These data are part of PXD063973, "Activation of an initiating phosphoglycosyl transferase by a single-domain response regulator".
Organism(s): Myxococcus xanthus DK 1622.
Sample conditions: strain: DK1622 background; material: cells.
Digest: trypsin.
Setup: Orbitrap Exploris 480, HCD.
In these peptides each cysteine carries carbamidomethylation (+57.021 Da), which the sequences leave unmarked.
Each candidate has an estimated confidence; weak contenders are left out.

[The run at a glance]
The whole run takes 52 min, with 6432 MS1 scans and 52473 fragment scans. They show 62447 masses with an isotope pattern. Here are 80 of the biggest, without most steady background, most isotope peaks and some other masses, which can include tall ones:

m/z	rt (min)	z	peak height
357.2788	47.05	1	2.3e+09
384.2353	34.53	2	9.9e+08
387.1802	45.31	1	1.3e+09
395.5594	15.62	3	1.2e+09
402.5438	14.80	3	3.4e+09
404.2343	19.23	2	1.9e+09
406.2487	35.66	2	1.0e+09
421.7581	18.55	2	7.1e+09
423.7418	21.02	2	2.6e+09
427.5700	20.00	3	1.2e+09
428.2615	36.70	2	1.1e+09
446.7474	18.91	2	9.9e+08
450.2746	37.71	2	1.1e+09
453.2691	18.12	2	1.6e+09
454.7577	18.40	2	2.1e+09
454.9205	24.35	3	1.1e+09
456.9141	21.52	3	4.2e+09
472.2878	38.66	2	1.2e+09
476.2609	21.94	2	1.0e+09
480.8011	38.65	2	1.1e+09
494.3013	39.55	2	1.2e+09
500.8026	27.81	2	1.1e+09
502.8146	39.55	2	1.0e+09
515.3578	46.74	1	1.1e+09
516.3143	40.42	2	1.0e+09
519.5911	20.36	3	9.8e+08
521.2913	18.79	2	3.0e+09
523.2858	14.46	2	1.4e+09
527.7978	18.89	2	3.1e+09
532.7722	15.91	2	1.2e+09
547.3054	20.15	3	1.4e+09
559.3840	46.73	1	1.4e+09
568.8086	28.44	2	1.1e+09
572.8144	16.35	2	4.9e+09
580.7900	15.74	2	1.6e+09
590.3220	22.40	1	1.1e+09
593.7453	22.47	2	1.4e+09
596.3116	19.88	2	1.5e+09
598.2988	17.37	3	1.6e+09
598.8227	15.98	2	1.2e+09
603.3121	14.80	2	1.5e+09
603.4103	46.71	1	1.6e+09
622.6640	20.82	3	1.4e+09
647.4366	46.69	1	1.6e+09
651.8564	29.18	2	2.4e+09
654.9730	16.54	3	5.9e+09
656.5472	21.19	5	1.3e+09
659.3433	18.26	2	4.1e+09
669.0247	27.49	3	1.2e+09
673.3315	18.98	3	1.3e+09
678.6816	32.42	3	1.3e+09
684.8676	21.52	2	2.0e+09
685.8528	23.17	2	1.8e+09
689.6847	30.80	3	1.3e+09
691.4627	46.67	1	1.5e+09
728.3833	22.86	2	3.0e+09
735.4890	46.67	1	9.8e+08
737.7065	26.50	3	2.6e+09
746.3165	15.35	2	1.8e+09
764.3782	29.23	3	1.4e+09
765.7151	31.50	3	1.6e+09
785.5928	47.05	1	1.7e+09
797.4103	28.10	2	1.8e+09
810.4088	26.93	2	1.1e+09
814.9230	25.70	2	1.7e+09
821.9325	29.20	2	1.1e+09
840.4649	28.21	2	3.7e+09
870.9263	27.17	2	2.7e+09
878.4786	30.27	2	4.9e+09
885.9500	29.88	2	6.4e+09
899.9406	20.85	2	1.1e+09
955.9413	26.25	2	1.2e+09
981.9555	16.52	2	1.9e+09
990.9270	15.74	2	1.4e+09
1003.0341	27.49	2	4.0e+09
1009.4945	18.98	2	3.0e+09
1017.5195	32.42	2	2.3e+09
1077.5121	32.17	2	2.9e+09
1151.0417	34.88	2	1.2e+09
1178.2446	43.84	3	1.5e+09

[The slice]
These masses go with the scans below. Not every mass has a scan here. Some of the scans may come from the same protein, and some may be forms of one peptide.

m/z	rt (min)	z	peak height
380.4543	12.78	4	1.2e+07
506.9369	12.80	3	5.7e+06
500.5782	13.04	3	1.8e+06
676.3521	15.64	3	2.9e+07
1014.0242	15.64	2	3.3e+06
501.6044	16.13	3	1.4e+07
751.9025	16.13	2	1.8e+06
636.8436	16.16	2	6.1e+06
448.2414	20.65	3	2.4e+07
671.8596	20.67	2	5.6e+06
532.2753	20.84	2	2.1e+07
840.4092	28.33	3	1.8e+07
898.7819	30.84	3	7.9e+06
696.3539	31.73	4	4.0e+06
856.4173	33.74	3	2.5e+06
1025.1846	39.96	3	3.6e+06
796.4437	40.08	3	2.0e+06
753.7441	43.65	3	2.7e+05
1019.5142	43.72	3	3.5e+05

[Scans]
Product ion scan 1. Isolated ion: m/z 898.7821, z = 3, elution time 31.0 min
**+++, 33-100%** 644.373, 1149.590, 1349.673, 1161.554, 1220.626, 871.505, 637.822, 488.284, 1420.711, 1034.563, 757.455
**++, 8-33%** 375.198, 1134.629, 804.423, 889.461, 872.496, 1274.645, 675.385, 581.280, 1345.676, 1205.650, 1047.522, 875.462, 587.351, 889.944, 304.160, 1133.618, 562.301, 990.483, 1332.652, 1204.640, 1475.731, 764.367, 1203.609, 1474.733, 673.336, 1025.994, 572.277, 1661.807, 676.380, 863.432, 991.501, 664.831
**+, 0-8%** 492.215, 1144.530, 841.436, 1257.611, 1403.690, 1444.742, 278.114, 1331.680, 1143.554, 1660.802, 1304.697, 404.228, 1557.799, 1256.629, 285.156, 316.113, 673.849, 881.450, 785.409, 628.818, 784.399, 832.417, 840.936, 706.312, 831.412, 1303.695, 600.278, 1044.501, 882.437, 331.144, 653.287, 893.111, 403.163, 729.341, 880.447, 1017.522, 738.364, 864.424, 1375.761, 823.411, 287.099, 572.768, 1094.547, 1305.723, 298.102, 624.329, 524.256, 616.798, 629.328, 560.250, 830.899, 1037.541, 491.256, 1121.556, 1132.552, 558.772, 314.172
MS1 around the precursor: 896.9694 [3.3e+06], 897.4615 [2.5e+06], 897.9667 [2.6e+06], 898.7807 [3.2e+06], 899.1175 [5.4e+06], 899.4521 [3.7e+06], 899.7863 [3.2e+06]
What it could be:
#1 KFQSALEADGNLAEADYNLGVLAER, probability 0.99
Source protein: Adventurous gliding motility protein AglT (aglT, Q1D2U6)
Matched peaks:
- 278.11: int YN
- 285.16: int GNL
- 287.10: int DGN
- 298.10: int EAD-H2O
- 304.16: y2
- 314.17: y6-NH3++
- 316.11: int EAD
- 375.20: y3
- 404.23: b3
- 488.28: y4
- 491.26: b4
- 524.26: b10++
- 562.30: b5
- 572.28: b11-H2O++
- 572.77: b11-NH3++
- 581.28: b11++
- 587.35: y5
- 628.82: b12-H2O++
- 637.82: b12++
- 644.37: y6
- 664.83: b13-NH3++
- 673.34: b13++
- 675.39: b6
- 729.34: b14-NH3++
- 757.46: y7
- 764.37: b15-H2O++
- 804.42: b7
- 830.90: b16++
- 871.51: y8
- 875.46: b8
- 893.11: prec-NH3+++
- 990.48: b9
- 1017.52: y9-NH3
- 1025.99: b19++
- 1034.56: y9
- 1047.52: b10
- 1132.55: y10-NH3
- 1143.55: b11-H2O
- 1144.53: b11-NH3
- 1149.59: y10
- 1161.55: b11
- 1203.61: y11-NH3
- 1220.63: y11
- 1256.63: b12-H2O
- 1257.61: b12-NH3
- 1274.65: b12
- 1331.68: y12-H2O
- 1332.65: y12-NH3
- 1345.68: b13
- 1349.67: y12
- 1403.69: y13-NH3
- 1420.71: y13
- 1474.73: b14
- 1475.73: b14 iso1
- 1660.80: b16
- 1661.81: b16 iso1

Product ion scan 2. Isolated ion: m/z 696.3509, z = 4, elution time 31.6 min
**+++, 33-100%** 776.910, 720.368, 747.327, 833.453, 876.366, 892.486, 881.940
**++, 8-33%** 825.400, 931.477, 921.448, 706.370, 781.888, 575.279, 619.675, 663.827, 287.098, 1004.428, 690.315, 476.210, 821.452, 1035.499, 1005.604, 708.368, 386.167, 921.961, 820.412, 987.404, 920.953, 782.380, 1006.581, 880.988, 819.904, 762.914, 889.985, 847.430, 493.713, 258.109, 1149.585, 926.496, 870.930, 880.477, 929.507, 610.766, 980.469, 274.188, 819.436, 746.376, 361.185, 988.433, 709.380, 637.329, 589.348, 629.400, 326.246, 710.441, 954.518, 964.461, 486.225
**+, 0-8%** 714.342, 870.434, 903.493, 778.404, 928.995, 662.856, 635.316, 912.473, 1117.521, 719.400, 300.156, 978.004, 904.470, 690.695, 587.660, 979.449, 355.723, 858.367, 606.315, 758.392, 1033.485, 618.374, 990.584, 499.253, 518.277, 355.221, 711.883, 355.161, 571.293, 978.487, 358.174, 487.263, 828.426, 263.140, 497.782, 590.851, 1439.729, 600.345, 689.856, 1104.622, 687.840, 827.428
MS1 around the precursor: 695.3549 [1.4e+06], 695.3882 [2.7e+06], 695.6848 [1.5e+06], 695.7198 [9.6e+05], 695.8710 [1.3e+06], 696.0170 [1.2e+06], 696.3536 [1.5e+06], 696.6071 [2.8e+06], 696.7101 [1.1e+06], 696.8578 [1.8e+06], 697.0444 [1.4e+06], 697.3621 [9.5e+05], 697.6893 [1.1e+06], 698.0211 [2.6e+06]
What it could be:
#1 LDAADPELHHAVGLILLQEGDVDDAR, probability 0.90
Source protein: Adventurous gliding motility protein AglT (aglT, Q1D2U6)
Matched peaks:
- 258.11: int QE
- 300.16: b3
- 355.16: int AADP
- 361.19: y3
- 476.21: y4
- 486.23: b5
- 493.71: y9-H2O++
- 518.28: b15+++
- 575.28: y5
- 635.32: b12++
- 663.83: b13++
- 720.37: b14++
- 747.33: y7
- 776.91: b15++
- 825.40: b8
- 828.43: y23+++
- 833.45: b16++
- 858.37: y8-H2O
- 876.37: y8
- 880.99: b17-H2O++
- 987.40: y9-NH3
- 1004.43: y9
- 1117.52: y10
- 1439.73: b14
Probably co-isolated: NGDVIAIATFDVR (2+), giving y2 274.19, b3 287.10, b4 386.17, b5 499.25, y5 637.33, y6 708.37, y7 821.45, y8 892.49

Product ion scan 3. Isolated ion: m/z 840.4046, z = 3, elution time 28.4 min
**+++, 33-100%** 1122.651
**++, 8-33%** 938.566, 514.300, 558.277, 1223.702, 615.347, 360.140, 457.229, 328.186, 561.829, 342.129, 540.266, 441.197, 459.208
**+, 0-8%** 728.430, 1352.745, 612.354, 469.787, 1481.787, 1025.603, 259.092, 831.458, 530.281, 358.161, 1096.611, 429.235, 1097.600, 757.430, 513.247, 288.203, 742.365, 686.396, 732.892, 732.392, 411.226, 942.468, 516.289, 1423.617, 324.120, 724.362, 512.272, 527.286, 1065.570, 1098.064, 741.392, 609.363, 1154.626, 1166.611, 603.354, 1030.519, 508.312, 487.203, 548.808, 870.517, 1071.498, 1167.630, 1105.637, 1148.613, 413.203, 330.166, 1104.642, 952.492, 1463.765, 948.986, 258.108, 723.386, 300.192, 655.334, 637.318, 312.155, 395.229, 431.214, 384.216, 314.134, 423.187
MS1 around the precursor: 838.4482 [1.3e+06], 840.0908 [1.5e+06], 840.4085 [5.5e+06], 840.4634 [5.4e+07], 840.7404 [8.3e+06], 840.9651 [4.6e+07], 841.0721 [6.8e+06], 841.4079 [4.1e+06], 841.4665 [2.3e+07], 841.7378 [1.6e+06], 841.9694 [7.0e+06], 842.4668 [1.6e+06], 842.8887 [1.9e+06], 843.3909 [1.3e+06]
What it could be:
#1 AMQEYDEAEKLDPELAAVNLNR, probability 0.90
Source protein: Adventurous gliding motility protein AglT (aglT, Q1D2U6)
Matched peaks:
- 516.29: y4
- 548.81: y10++
- 686.40: y6
- 757.43: y7
- 870.52: y8
- 948.99: y17++
- 1030.52: y18++
- 1096.61: y10
- 1423.62: b12
Probably co-isolated: VVEETPSPILTPELR (2+), giving y2 288.20, b3 328.19, b4 457.23, y4 514.30, b5 558.28, y5 615.35, b6 655.33, y6 728.43, b7 742.37, y8 938.57, y9 1025.60, y10 1122.65, y11 1223.70, y12 1352.75, y13 1481.79

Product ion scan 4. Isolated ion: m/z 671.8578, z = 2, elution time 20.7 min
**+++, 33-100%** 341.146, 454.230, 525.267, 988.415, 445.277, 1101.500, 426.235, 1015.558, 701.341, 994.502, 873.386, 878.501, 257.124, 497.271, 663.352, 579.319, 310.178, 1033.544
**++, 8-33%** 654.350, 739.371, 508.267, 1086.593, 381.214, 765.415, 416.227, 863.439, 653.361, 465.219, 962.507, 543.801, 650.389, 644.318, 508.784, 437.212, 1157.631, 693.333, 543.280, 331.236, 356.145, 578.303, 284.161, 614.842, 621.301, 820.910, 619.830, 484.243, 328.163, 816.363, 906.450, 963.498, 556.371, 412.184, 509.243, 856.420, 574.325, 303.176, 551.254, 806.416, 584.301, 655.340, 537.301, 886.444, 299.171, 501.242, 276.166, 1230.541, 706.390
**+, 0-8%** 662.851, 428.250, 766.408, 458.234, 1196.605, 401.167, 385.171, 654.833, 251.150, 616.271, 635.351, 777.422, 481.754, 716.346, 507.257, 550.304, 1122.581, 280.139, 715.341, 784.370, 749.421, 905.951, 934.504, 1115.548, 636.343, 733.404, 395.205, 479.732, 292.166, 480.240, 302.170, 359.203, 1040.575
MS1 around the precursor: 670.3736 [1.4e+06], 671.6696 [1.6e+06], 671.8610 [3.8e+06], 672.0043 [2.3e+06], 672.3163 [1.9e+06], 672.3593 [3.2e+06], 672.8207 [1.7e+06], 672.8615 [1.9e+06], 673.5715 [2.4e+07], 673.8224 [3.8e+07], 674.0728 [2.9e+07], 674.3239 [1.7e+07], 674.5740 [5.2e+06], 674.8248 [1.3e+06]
What it could be:
#1 NAAAHLDLGVAYK, probability 0.99
Source protein: Adventurous gliding motility protein AglT (aglT, Q1D2U6)
Matched peaks:
- 257.12: b3
- 280.14: int AAH
- 292.17: y2-H2O
- 310.18: y2
- 328.16: b4
- 381.21: y3
- 437.21: int AHLD
- 465.22: b5
- 481.75: b10++
- 508.27: b11-H2O++
- 537.30: y5
- 543.80: y10++
- 578.30: b6
- 579.32: y11++
- 614.84: y12++
- 650.39: y6
- 662.85: prec-H2O++
- 663.35: prec-NH3++
- 693.33: b7
- 765.42: y7
- 806.42: b8
- 863.44: b9
- 878.50: y8
- 962.51: b10
- 1015.56: y9
- 1033.54: b11
- 1086.59: y10
- 1157.63: y11
- 1196.61: b12
Probably co-isolated: LELDGDGPMGPSR (2+), giving y3 359.20, y4 416.23, y6 644.32, y7 701.34, y8 816.36, y9 873.39, y10 988.42, y11 1101.50, y12 1230.54

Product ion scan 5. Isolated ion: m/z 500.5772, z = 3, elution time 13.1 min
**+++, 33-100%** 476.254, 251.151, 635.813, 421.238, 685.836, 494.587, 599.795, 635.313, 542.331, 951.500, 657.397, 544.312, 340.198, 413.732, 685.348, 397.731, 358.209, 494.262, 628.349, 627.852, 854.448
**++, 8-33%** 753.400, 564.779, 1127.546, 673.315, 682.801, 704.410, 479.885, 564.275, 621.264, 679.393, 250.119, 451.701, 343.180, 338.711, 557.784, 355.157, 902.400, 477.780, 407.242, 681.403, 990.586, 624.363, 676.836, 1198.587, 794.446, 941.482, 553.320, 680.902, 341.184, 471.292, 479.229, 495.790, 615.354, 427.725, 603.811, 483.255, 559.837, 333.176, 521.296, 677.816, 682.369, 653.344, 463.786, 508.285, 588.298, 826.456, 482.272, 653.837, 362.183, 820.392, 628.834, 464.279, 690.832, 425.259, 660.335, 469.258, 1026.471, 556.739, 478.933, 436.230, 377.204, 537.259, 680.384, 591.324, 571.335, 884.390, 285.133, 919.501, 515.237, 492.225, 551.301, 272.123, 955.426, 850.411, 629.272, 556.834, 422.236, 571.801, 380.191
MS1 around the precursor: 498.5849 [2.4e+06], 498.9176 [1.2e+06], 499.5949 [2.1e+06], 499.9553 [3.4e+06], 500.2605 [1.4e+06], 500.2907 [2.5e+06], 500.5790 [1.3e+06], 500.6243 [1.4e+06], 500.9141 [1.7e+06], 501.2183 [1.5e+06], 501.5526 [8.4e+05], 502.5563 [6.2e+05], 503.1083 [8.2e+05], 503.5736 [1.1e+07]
What it could be:
#1 AAENYPTAEQHLR, probability 0.90
Source protein: Adventurous gliding motility protein AglT (aglT, Q1D2U6)
Matched peaks:
- 272.12: b3
- 333.18: y5-NH3++
- 377.20: y6++
- 425.26: y3
- 427.73: y7++
- 476.25: y8++
- 553.32: y4
- 557.78: y9++
- 682.37: y5
- 753.40: y6
- 854.45: y7
- 951.50: y8

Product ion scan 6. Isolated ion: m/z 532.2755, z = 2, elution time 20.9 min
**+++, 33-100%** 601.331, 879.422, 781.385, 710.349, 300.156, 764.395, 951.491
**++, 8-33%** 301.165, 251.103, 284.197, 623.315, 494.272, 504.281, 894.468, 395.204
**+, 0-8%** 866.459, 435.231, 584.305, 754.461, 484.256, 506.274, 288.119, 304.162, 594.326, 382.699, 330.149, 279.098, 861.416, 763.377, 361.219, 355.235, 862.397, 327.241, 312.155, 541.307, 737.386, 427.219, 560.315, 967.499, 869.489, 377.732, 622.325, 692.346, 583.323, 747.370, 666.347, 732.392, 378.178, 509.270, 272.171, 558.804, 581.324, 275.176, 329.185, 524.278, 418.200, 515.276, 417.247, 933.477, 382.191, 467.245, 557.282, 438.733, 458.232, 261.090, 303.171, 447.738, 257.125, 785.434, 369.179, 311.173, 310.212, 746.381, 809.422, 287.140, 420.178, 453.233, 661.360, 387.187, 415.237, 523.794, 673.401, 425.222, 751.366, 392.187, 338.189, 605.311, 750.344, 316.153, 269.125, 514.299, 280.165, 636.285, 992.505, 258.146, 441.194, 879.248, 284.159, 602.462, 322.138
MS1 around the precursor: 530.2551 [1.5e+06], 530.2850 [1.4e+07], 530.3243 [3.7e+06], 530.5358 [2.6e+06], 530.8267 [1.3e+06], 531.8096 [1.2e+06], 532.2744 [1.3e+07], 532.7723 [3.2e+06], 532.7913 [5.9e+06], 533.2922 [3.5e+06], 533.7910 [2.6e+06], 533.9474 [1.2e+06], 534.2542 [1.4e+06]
What it could be:
#1 AIDYPSLER, probability 0.99
Source protein: Adventurous gliding motility protein AglT (aglT, Q1D2U6)
Matched peaks:
- 251.10: int DY-CO
- 279.10: int DY
- 300.16: b3
- 301.17: y5++
- 304.16: y2
- 382.70: y6++
- 417.25: y3
- 427.22: int PSLE
- 504.28: y4
- 583.32: y5-H2O
- 584.31: y5-NH3
- 601.33: y5
- 746.38: y6-H2O
- 747.37: y6-NH3
- 764.40: y6
- 861.42: y7-H2O
- 862.40: y7-NH3
- 879.42: y7
- 992.51: y8

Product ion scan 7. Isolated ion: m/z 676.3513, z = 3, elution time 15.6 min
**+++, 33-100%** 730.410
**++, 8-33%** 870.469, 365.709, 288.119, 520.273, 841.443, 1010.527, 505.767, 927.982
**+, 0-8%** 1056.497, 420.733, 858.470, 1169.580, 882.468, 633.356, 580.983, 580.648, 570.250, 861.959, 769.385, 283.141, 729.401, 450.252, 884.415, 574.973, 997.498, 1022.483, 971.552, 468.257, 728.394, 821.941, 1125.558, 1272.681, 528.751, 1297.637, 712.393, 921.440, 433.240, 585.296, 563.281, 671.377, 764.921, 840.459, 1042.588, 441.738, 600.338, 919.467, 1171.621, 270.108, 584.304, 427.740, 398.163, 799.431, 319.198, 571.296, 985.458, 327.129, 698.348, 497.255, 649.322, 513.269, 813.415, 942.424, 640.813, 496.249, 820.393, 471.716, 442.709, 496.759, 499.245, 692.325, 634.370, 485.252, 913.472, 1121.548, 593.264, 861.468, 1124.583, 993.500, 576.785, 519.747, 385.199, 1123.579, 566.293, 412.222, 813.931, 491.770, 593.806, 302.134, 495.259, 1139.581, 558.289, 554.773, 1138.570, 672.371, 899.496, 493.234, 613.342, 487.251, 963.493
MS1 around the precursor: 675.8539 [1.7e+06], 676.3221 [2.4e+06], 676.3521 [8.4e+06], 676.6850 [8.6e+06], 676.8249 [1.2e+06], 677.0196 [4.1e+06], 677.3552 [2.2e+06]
What it could be:
#1 TADPNAGKTEALQPISNTAK, probability 0.99
Source protein: Adventurous gliding motility protein AglT (aglT, Q1D2U6)
Matched peaks:
- 270.11: b3-H2O
- 283.14: int PNA
- 288.12: b3
- 302.13: int TEA
- 319.20: y3
- 327.13: int DPN
- 365.71: y7++
- 412.22: int PISN
- 420.73: y8-H2O++
- 433.24: y4
- 468.26: int PNAGK
- 493.23: b10++
- 513.27: int PISNT
- 519.75: b11-H2O++
- 520.27: y5
- 528.75: b11++
- 570.25: b6
- 576.79: b12-NH3++
- 580.65: y17+++
- 580.98: y17+++ iso1
- 584.30: int PISNTA
- 585.30: b12++
- 633.36: y6
- 640.81: b13-NH3++
- 649.32: b13++
- 712.39: y7-H2O
- 729.40: y14++
- 730.41: y7
- 764.92: y15++
- 821.94: y16++
- 840.46: y8-H2O
- 841.44: y8-NH3
- 858.47: y8
- 861.47: y17-H2O++
- 861.96: y17-NH3++
- 870.47: y17++
- 919.47: y18-NH3++
- 927.98: y18++
- 963.49: y19++
- 971.55: y9
- 985.46: b10
- 1042.59: y10
- 1056.50: b11
- 1169.58: b12
- 1171.62: y11
- 1272.68: y12
- 1297.64: b13
Probably co-isolated: ETVTTQVEMEGK (2+), giving y5 593.26, y6 692.33, y7 820.39, y8 921.44, y9 1022.48, y10 1121.55

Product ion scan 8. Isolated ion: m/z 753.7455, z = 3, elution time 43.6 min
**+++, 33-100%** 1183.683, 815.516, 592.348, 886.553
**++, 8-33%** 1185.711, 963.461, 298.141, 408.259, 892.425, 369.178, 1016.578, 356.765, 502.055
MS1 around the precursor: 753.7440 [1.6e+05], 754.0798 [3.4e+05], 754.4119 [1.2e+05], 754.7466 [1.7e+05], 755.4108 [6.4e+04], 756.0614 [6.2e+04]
What it could be:
#1 YIAMAGGEVALPAEAPVFALLR, probability 0.60
#2 anything else, probability 0.40
Source protein: Adventurous gliding motility protein AglT (aglT, Q1D2U6), if the peptide is right
Matched peaks:
- 298.14: int PAE
- 369.18: int PAEA
- 408.26: y7++
- 592.35: y11++
- 815.52: y7
- 886.55: y8
- 892.43: b9
- 963.46: b10
- 1183.68: y11

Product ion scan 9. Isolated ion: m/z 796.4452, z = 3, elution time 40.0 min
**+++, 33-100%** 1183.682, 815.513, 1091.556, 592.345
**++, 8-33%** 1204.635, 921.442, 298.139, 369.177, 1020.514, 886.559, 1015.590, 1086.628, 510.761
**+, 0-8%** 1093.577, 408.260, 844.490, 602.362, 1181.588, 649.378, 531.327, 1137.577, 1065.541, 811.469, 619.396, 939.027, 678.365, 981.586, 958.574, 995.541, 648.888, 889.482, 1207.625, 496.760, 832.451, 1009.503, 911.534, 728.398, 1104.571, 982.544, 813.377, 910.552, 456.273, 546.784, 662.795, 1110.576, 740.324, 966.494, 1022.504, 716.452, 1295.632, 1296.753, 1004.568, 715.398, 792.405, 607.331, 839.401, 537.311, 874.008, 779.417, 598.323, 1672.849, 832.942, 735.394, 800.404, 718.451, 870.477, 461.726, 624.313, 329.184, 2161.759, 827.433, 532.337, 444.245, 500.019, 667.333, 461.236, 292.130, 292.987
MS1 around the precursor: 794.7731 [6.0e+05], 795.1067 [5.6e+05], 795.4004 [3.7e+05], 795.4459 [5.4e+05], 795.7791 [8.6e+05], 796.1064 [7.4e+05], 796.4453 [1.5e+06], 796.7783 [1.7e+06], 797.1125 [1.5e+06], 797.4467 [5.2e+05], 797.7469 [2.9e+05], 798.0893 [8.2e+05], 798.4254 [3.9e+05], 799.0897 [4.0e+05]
What it could be:
#1 KYIAMAGGEVALPAEAPVFALLR, probability 0.99
Source protein: Adventurous gliding motility protein AglT (aglT, Q1D2U6)
Matched peaks:
- 298.14: int PAE
- 369.18: int PAEA
- 408.26: y7++
- 510.76: b10++
- 592.35: y11++
- 602.36: y5-NH3
- 607.33: b5
- 619.40: y5
- 648.89: y12++
- 678.37: b6
- 718.45: y6
- 735.39: b7
- 792.41: b8
- 815.51: y7
- 886.56: y8
- 921.44: b9
- 1015.59: y9
- 1020.51: b10
- 1086.63: y10
- 1091.56: b11
- 1183.68: y11
- 1204.64: b12
- 1296.75: y12

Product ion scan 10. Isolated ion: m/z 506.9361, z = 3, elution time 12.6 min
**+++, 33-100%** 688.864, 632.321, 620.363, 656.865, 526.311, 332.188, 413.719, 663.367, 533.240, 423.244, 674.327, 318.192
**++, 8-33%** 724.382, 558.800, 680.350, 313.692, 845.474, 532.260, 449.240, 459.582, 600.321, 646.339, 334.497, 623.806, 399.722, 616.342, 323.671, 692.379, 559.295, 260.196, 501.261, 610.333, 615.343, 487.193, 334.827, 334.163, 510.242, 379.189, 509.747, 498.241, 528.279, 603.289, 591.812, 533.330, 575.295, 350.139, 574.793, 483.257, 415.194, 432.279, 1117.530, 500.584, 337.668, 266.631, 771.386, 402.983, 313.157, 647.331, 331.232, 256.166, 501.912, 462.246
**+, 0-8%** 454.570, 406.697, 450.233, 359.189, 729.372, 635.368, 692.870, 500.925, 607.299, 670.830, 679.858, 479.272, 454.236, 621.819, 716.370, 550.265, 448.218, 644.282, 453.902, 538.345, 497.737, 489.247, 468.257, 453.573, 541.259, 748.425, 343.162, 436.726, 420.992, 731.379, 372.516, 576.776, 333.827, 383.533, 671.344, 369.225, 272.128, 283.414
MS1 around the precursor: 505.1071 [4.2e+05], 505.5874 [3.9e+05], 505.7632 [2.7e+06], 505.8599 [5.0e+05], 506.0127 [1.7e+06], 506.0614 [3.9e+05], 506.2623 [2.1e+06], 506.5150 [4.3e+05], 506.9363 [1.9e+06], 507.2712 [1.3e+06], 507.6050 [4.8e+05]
What it could be:
#1 AALM(ox)RDPQSTTALK, probability 0.99
Source protein: Adventurous gliding motility protein AglT (aglT, Q1D2U6)
Matched peaks:
- 256.17: b3
- 260.20: y2
- 331.23: y3
- 337.67: b6++
- 423.24: y8++
- 432.28: y4
- 483.26: y13+++
- 500.93: prec-H2O+++
- 501.26: prec-NH3+++
- 533.33: y5
- 558.80: y10++
- 559.30: b5
- 600.32: y11-CH4SO++
- 610.33: b6-CH4SO
- 620.36: y6
- 623.81: y11-NH3++
- 632.32: y11++
- 656.87: y12-CH4SO++
- 674.33: b6
- 679.86: y12-H2O++
- 680.35: y12-NH3++
- 688.86: y12++
- 692.38: y13-CH4SO++
- 724.38: y13++
- 748.43: y7
- 771.39: b7
- 845.47: y8

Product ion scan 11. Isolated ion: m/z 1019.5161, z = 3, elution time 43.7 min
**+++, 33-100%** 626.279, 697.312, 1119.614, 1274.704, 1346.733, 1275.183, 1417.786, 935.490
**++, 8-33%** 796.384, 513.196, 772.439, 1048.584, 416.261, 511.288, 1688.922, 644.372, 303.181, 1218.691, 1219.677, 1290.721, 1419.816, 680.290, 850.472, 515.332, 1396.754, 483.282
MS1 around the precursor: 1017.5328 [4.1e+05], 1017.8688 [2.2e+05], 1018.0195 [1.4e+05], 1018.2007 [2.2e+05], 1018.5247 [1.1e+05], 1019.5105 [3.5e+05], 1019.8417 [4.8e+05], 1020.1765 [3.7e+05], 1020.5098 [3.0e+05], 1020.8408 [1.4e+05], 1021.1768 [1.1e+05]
What it could be:
#1 (pyro)-QASENLAVMEQNAGNVAGAVALYQEVLQR, probability 0.90
Source protein: Adventurous gliding motility protein AglT (aglT, Q1D2U6)
Matched peaks:
- 303.18: y2
- 416.26: y3
- 513.20: b5
- 515.33: y4
- 626.28: b6
- 644.37: y5
- 680.29: b7-NH3
- 697.31: b7
- 772.44: y6
- 796.38: b8
- 935.49: y7
- 1048.58: y8
- 1119.61: y9
- 1218.69: y10
- 1346.73: y12
- 1417.79: y13

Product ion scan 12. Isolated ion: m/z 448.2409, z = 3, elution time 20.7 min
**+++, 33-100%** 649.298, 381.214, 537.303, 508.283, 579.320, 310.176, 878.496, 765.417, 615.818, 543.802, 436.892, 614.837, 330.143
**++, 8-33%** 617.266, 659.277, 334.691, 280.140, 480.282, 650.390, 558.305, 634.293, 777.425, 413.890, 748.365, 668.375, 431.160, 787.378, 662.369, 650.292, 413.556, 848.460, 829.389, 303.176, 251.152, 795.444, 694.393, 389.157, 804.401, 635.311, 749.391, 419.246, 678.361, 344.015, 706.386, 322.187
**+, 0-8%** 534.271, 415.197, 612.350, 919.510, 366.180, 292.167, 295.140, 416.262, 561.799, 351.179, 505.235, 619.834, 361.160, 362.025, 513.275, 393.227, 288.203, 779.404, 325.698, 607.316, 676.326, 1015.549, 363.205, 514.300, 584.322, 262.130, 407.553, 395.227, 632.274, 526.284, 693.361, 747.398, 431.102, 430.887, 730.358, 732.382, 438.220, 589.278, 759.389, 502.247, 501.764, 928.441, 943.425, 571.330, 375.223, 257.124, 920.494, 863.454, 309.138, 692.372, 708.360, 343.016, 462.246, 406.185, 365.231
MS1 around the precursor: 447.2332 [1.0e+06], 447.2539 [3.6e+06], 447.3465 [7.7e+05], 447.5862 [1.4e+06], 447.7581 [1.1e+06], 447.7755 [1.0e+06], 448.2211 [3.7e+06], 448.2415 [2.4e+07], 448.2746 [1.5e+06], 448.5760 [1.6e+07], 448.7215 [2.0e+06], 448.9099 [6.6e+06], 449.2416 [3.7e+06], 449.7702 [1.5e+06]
The same neutral mass as scan 4, at another charge and at about the same time. Recurring here: that scan's y5, y6, y7, y8, y9, y10++, y11++ and y12++.
What it could be:
#1 NAAAHLDLGVAYK, probability 0.99
Source protein: Adventurous gliding motility protein AglT (aglT, Q1D2U6)
Matched peaks:
- 257.12: b3
- 280.14: int AAH
- 292.17: y2-H2O
- 310.18: y2
- 322.19: int AHL
- 325.70: y6++
- 351.18: int AAAH
- 363.21: y3-H2O
- 366.18: int HLD
- 381.21: y3
- 393.23: int AAHL
- 480.28: y4
- 508.28: y9++
- 537.30: y5
- 543.80: y10++
- 579.32: y11++
- 614.84: y12++
- 650.39: y6
- 747.40: y7-H2O
- 765.42: y7
- 878.50: y8
- 1015.55: y9

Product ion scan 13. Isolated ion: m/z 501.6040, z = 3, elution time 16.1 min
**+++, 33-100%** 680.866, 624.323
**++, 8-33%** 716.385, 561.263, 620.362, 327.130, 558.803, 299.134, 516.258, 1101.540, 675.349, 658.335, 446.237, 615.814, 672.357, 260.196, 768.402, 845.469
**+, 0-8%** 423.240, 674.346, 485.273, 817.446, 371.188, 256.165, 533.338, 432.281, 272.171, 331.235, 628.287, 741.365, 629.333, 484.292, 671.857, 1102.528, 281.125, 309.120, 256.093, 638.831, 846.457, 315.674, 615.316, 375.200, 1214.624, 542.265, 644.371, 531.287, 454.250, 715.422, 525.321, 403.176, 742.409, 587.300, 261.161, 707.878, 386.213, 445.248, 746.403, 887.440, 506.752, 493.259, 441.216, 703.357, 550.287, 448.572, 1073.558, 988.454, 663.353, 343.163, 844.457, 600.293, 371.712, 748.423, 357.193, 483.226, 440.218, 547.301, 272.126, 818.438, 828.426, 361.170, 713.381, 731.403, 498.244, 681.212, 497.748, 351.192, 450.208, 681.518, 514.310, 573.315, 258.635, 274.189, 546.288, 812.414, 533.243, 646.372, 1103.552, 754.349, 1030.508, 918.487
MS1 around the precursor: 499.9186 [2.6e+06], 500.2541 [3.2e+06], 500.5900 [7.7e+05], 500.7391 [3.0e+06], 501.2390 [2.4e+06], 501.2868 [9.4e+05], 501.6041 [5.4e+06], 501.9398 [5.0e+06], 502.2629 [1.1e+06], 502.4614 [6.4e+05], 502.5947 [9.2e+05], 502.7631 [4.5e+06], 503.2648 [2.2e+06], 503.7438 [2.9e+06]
Against scan 10, the neutral mass is about 16.00 Da lighter. The peaks in common include that scan's y2, y3, y4, y6, y7, y8, y8++ and y10++. Moved by the same mass, divided by the ion's charge: that scan's b6 to 658.34, y11++ to 624.32, y12++ to 680.87, y13++ to 716.39.
What it could be:
#1 AALMRDPQSTTALK, probability 0.99
Source protein: Adventurous gliding motility protein AglT (aglT, Q1D2U6)
Matched peaks:
- 256.17: b3
- 260.20: y2
- 331.24: y3
- 361.17: int STTA
- 403.18: int MRD
- 423.24: y8++
- 432.28: y4
- 454.25: y12+++
- 516.26: int LMRD
- 550.29: y10-NH3++
- 558.80: y10++
- 615.32: y11-H2O++
- 615.81: y11-NH3++
- 620.36: y6
- 624.32: y11++
- 658.34: b6
- 671.86: y12-H2O++
- 672.36: y12-NH3++
- 680.87: y12++
- 707.88: y13-NH3++
- 716.39: y13++
- 748.42: y7
- 845.47: y8

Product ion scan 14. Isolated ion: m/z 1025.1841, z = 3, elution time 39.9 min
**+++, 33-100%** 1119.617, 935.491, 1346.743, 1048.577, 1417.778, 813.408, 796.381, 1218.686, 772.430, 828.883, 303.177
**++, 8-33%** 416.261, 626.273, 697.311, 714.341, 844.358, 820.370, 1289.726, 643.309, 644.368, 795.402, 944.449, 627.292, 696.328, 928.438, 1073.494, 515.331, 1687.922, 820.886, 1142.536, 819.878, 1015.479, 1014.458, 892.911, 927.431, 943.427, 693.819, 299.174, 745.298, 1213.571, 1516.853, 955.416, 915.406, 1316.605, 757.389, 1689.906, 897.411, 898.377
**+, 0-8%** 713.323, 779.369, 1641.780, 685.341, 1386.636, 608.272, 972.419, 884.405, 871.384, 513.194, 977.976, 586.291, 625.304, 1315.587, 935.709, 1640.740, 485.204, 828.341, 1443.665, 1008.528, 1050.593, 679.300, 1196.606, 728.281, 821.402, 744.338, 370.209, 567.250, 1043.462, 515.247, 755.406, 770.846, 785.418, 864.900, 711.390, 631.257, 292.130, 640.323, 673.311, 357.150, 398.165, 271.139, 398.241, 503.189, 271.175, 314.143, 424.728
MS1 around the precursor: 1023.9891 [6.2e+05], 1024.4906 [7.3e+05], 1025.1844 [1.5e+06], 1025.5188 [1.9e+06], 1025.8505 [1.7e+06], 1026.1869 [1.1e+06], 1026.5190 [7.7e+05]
Compared with scan 11, the neutral mass is about 17.00 Da heavier. The peaks in common include that scan's y5, y6, y7, y8, y9, y10, y12 and y13.
What it could be:
#1 QASENLAVMEQNAGNVAGAVALYQEVLQR, probability 0.99
Source protein: Adventurous gliding motility protein AglT (aglT, Q1D2U6)
Matched peaks:
- 271.14: int GNV
- 292.13: int YQ
- 299.17: int NLA
- 303.18: y2
- 314.14: int QNA
- 357.15: int NAGN
- 398.17: b4-H2O
- 398.24: int NLAV
- 416.26: y3
- 503.19: int MEQN
- 513.19: b5-NH3
- 515.33: y4
- 626.27: b6-NH3
- 643.31: b6
- 644.37: y5
- 696.33: b7-H2O
- 697.31: b7-NH3
- 714.34: b7
- 755.41: y6-NH3
- 772.43: y6
- 785.42: a8
- 795.40: b8-H2O
- 796.38: b8-NH3
- 813.41: b8
- 927.43: b9-NH3
- 935.49: y7
- 944.45: b9
- 1048.58: y8
- 1073.49: b10
- 1119.62: y9
- 1218.69: y10
- 1289.73: y11
- 1315.59: b12
- 1346.74: y12
- 1386.64: b13
- 1417.78: y13
- 1443.67: b14
- 1516.85: y14
- 1687.92: y16

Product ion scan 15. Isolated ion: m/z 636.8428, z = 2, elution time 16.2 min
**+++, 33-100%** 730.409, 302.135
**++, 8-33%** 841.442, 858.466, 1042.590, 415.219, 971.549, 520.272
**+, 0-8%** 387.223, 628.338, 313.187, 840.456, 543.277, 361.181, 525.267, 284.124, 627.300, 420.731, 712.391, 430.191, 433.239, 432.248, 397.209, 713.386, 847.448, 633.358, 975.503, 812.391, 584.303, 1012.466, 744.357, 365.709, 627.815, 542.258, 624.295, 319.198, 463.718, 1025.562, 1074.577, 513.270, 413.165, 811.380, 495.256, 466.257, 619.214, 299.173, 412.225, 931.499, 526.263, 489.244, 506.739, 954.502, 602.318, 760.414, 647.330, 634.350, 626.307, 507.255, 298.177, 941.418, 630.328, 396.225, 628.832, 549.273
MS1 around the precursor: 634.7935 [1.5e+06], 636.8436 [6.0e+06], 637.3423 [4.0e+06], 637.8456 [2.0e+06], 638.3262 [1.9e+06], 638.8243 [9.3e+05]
Against scan 7, the neutral mass is about 754.36 Da lighter. Shared peaks include scan 7's y4, y5, y6, y7, y7++, y8, y9 and y10. Moved by the same mass: scan 7's b11 to 302.14 (b3 here), b12 to 415.22 (b4 here), b13 to 543.28 (b5 here).
What it could be:
#1 TEALQPISNTAK, probability 0.99
Source protein: Adventurous gliding motility protein AglT (aglT, Q1D2U6)
Matched peaks:
- 284.12: b3-H2O
- 298.18: int PIS
- 302.14: b3
- 313.19: int ALQ
- 319.20: y3
- 365.71: y7++
- 387.22: a4
- 397.21: b4-H2O
- 415.22: b4
- 420.73: y8-H2O++
- 433.24: y4
- 513.27: int PISNT
- 520.27: y5
- 525.27: b5-H2O
- 543.28: b5
- 584.30: int PISNTA
- 633.36: y6
- 712.39: y7-H2O
- 713.39: y7-NH3
- 730.41: y7
- 840.46: b8
- 841.44: y8-NH3
- 858.47: y8
- 971.55: y9
- 1025.56: y10-NH3
- 1042.59: y10

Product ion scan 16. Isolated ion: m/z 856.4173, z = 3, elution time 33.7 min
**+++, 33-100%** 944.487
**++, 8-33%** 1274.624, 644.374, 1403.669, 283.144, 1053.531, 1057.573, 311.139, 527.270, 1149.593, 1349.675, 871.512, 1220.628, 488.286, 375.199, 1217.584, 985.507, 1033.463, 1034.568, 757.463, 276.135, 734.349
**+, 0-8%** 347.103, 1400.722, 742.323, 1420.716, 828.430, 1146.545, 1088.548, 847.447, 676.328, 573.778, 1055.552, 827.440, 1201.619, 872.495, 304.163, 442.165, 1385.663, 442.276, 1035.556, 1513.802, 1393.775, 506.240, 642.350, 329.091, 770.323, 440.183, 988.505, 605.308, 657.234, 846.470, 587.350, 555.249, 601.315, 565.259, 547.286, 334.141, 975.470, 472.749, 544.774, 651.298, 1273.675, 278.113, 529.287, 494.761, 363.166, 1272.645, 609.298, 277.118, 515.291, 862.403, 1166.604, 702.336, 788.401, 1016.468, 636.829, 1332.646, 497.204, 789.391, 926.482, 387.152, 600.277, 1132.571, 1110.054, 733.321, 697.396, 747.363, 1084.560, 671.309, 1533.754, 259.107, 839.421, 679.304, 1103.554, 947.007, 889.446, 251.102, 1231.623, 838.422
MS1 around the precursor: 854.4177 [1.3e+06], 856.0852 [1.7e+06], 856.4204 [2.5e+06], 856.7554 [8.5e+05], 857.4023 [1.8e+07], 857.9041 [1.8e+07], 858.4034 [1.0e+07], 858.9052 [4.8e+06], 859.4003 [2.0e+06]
What it could be:
#1 FQSALEADGNLAEADYNLGVLAER at M+1, probability 0.99
Source protein: Adventurous gliding motility protein AglT (aglT, Q1D2U6)
Matched peaks:
- 259.11: b2-NH3
- 276.14: b2
- 304.16: y2
- 363.17: b3
- 375.20: y3
- 387.15: int AEAD
- 488.29: y4
- 529.29: b5-H2O
- 547.29: b5
- 587.35: y5
- 644.37: y6
- 676.33: b6
- 702.34: y13-NH3++
- 747.36: b7
- 757.46: y7
- 862.40: b8
- 871.51: y8
- 1033.46: b10
- 1034.57: y9
- 1132.57: y10-NH3
- 1146.55: b11
- 1149.59: y10
- 1217.58: b12
- 1220.63: y11
- 1332.65: y12-NH3
- 1349.68: y12
- 1403.67: y13-NH3
- 1420.72: y13

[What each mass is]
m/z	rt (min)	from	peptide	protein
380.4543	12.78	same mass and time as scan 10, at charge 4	AALM(ox)RDPQSTTALK	aglT
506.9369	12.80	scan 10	AALM(ox)RDPQSTTALK	aglT
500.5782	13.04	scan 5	AAENYPTAEQHLR	aglT
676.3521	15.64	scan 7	TADPNAGKTEALQPISNTAK	aglT
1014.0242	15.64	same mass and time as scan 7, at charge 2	TADPNAGKTEALQPISNTAK	aglT
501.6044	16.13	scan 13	AALMRDPQSTTALK	aglT
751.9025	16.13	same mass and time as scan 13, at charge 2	AALMRDPQSTTALK	aglT
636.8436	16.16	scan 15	TEALQPISNTAK	aglT
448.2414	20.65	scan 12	NAAAHLDLGVAYK	aglT
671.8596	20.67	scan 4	NAAAHLDLGVAYK	aglT
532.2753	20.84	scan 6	AIDYPSLER	aglT
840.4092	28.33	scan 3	AMQEYDEAEKLDPELAAVNLNR	aglT
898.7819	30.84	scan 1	KFQSALEADGNLAEADYNLGVLAER	aglT
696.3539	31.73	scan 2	LDAADPELHHAVGLILLQEGDVDDAR	aglT
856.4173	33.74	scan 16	FQSALEADGNLAEADYNLGVLAER at M+1	aglT
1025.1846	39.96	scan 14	QASENLAVMEQNAGNVAGAVALYQEVLQR	aglT
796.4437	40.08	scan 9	KYIAMAGGEVALPAEAPVFALLR	aglT
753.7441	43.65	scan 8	YIAMAGGEVALPAEAPVFALLR (uncertain)	aglT, if the peptide is right
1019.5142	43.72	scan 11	(pyro)-QASENLAVMEQNAGNVAGAVALYQEVLQR	aglT

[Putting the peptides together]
- Scans 1, 2, 3, 4, 5, 6, 7, 9, 10, 11, 12, 13, 14, 15 and 16: 12 peptides of Adventurous gliding motility protein AglT (aglT, Q1D2U6). These scans cover residues 36-55, 73-106, 129-157, 187-200, 225-250, 276-288, 297-309, 317-338 and 358-380 of its 478 residues. Scan 8 may belong here too.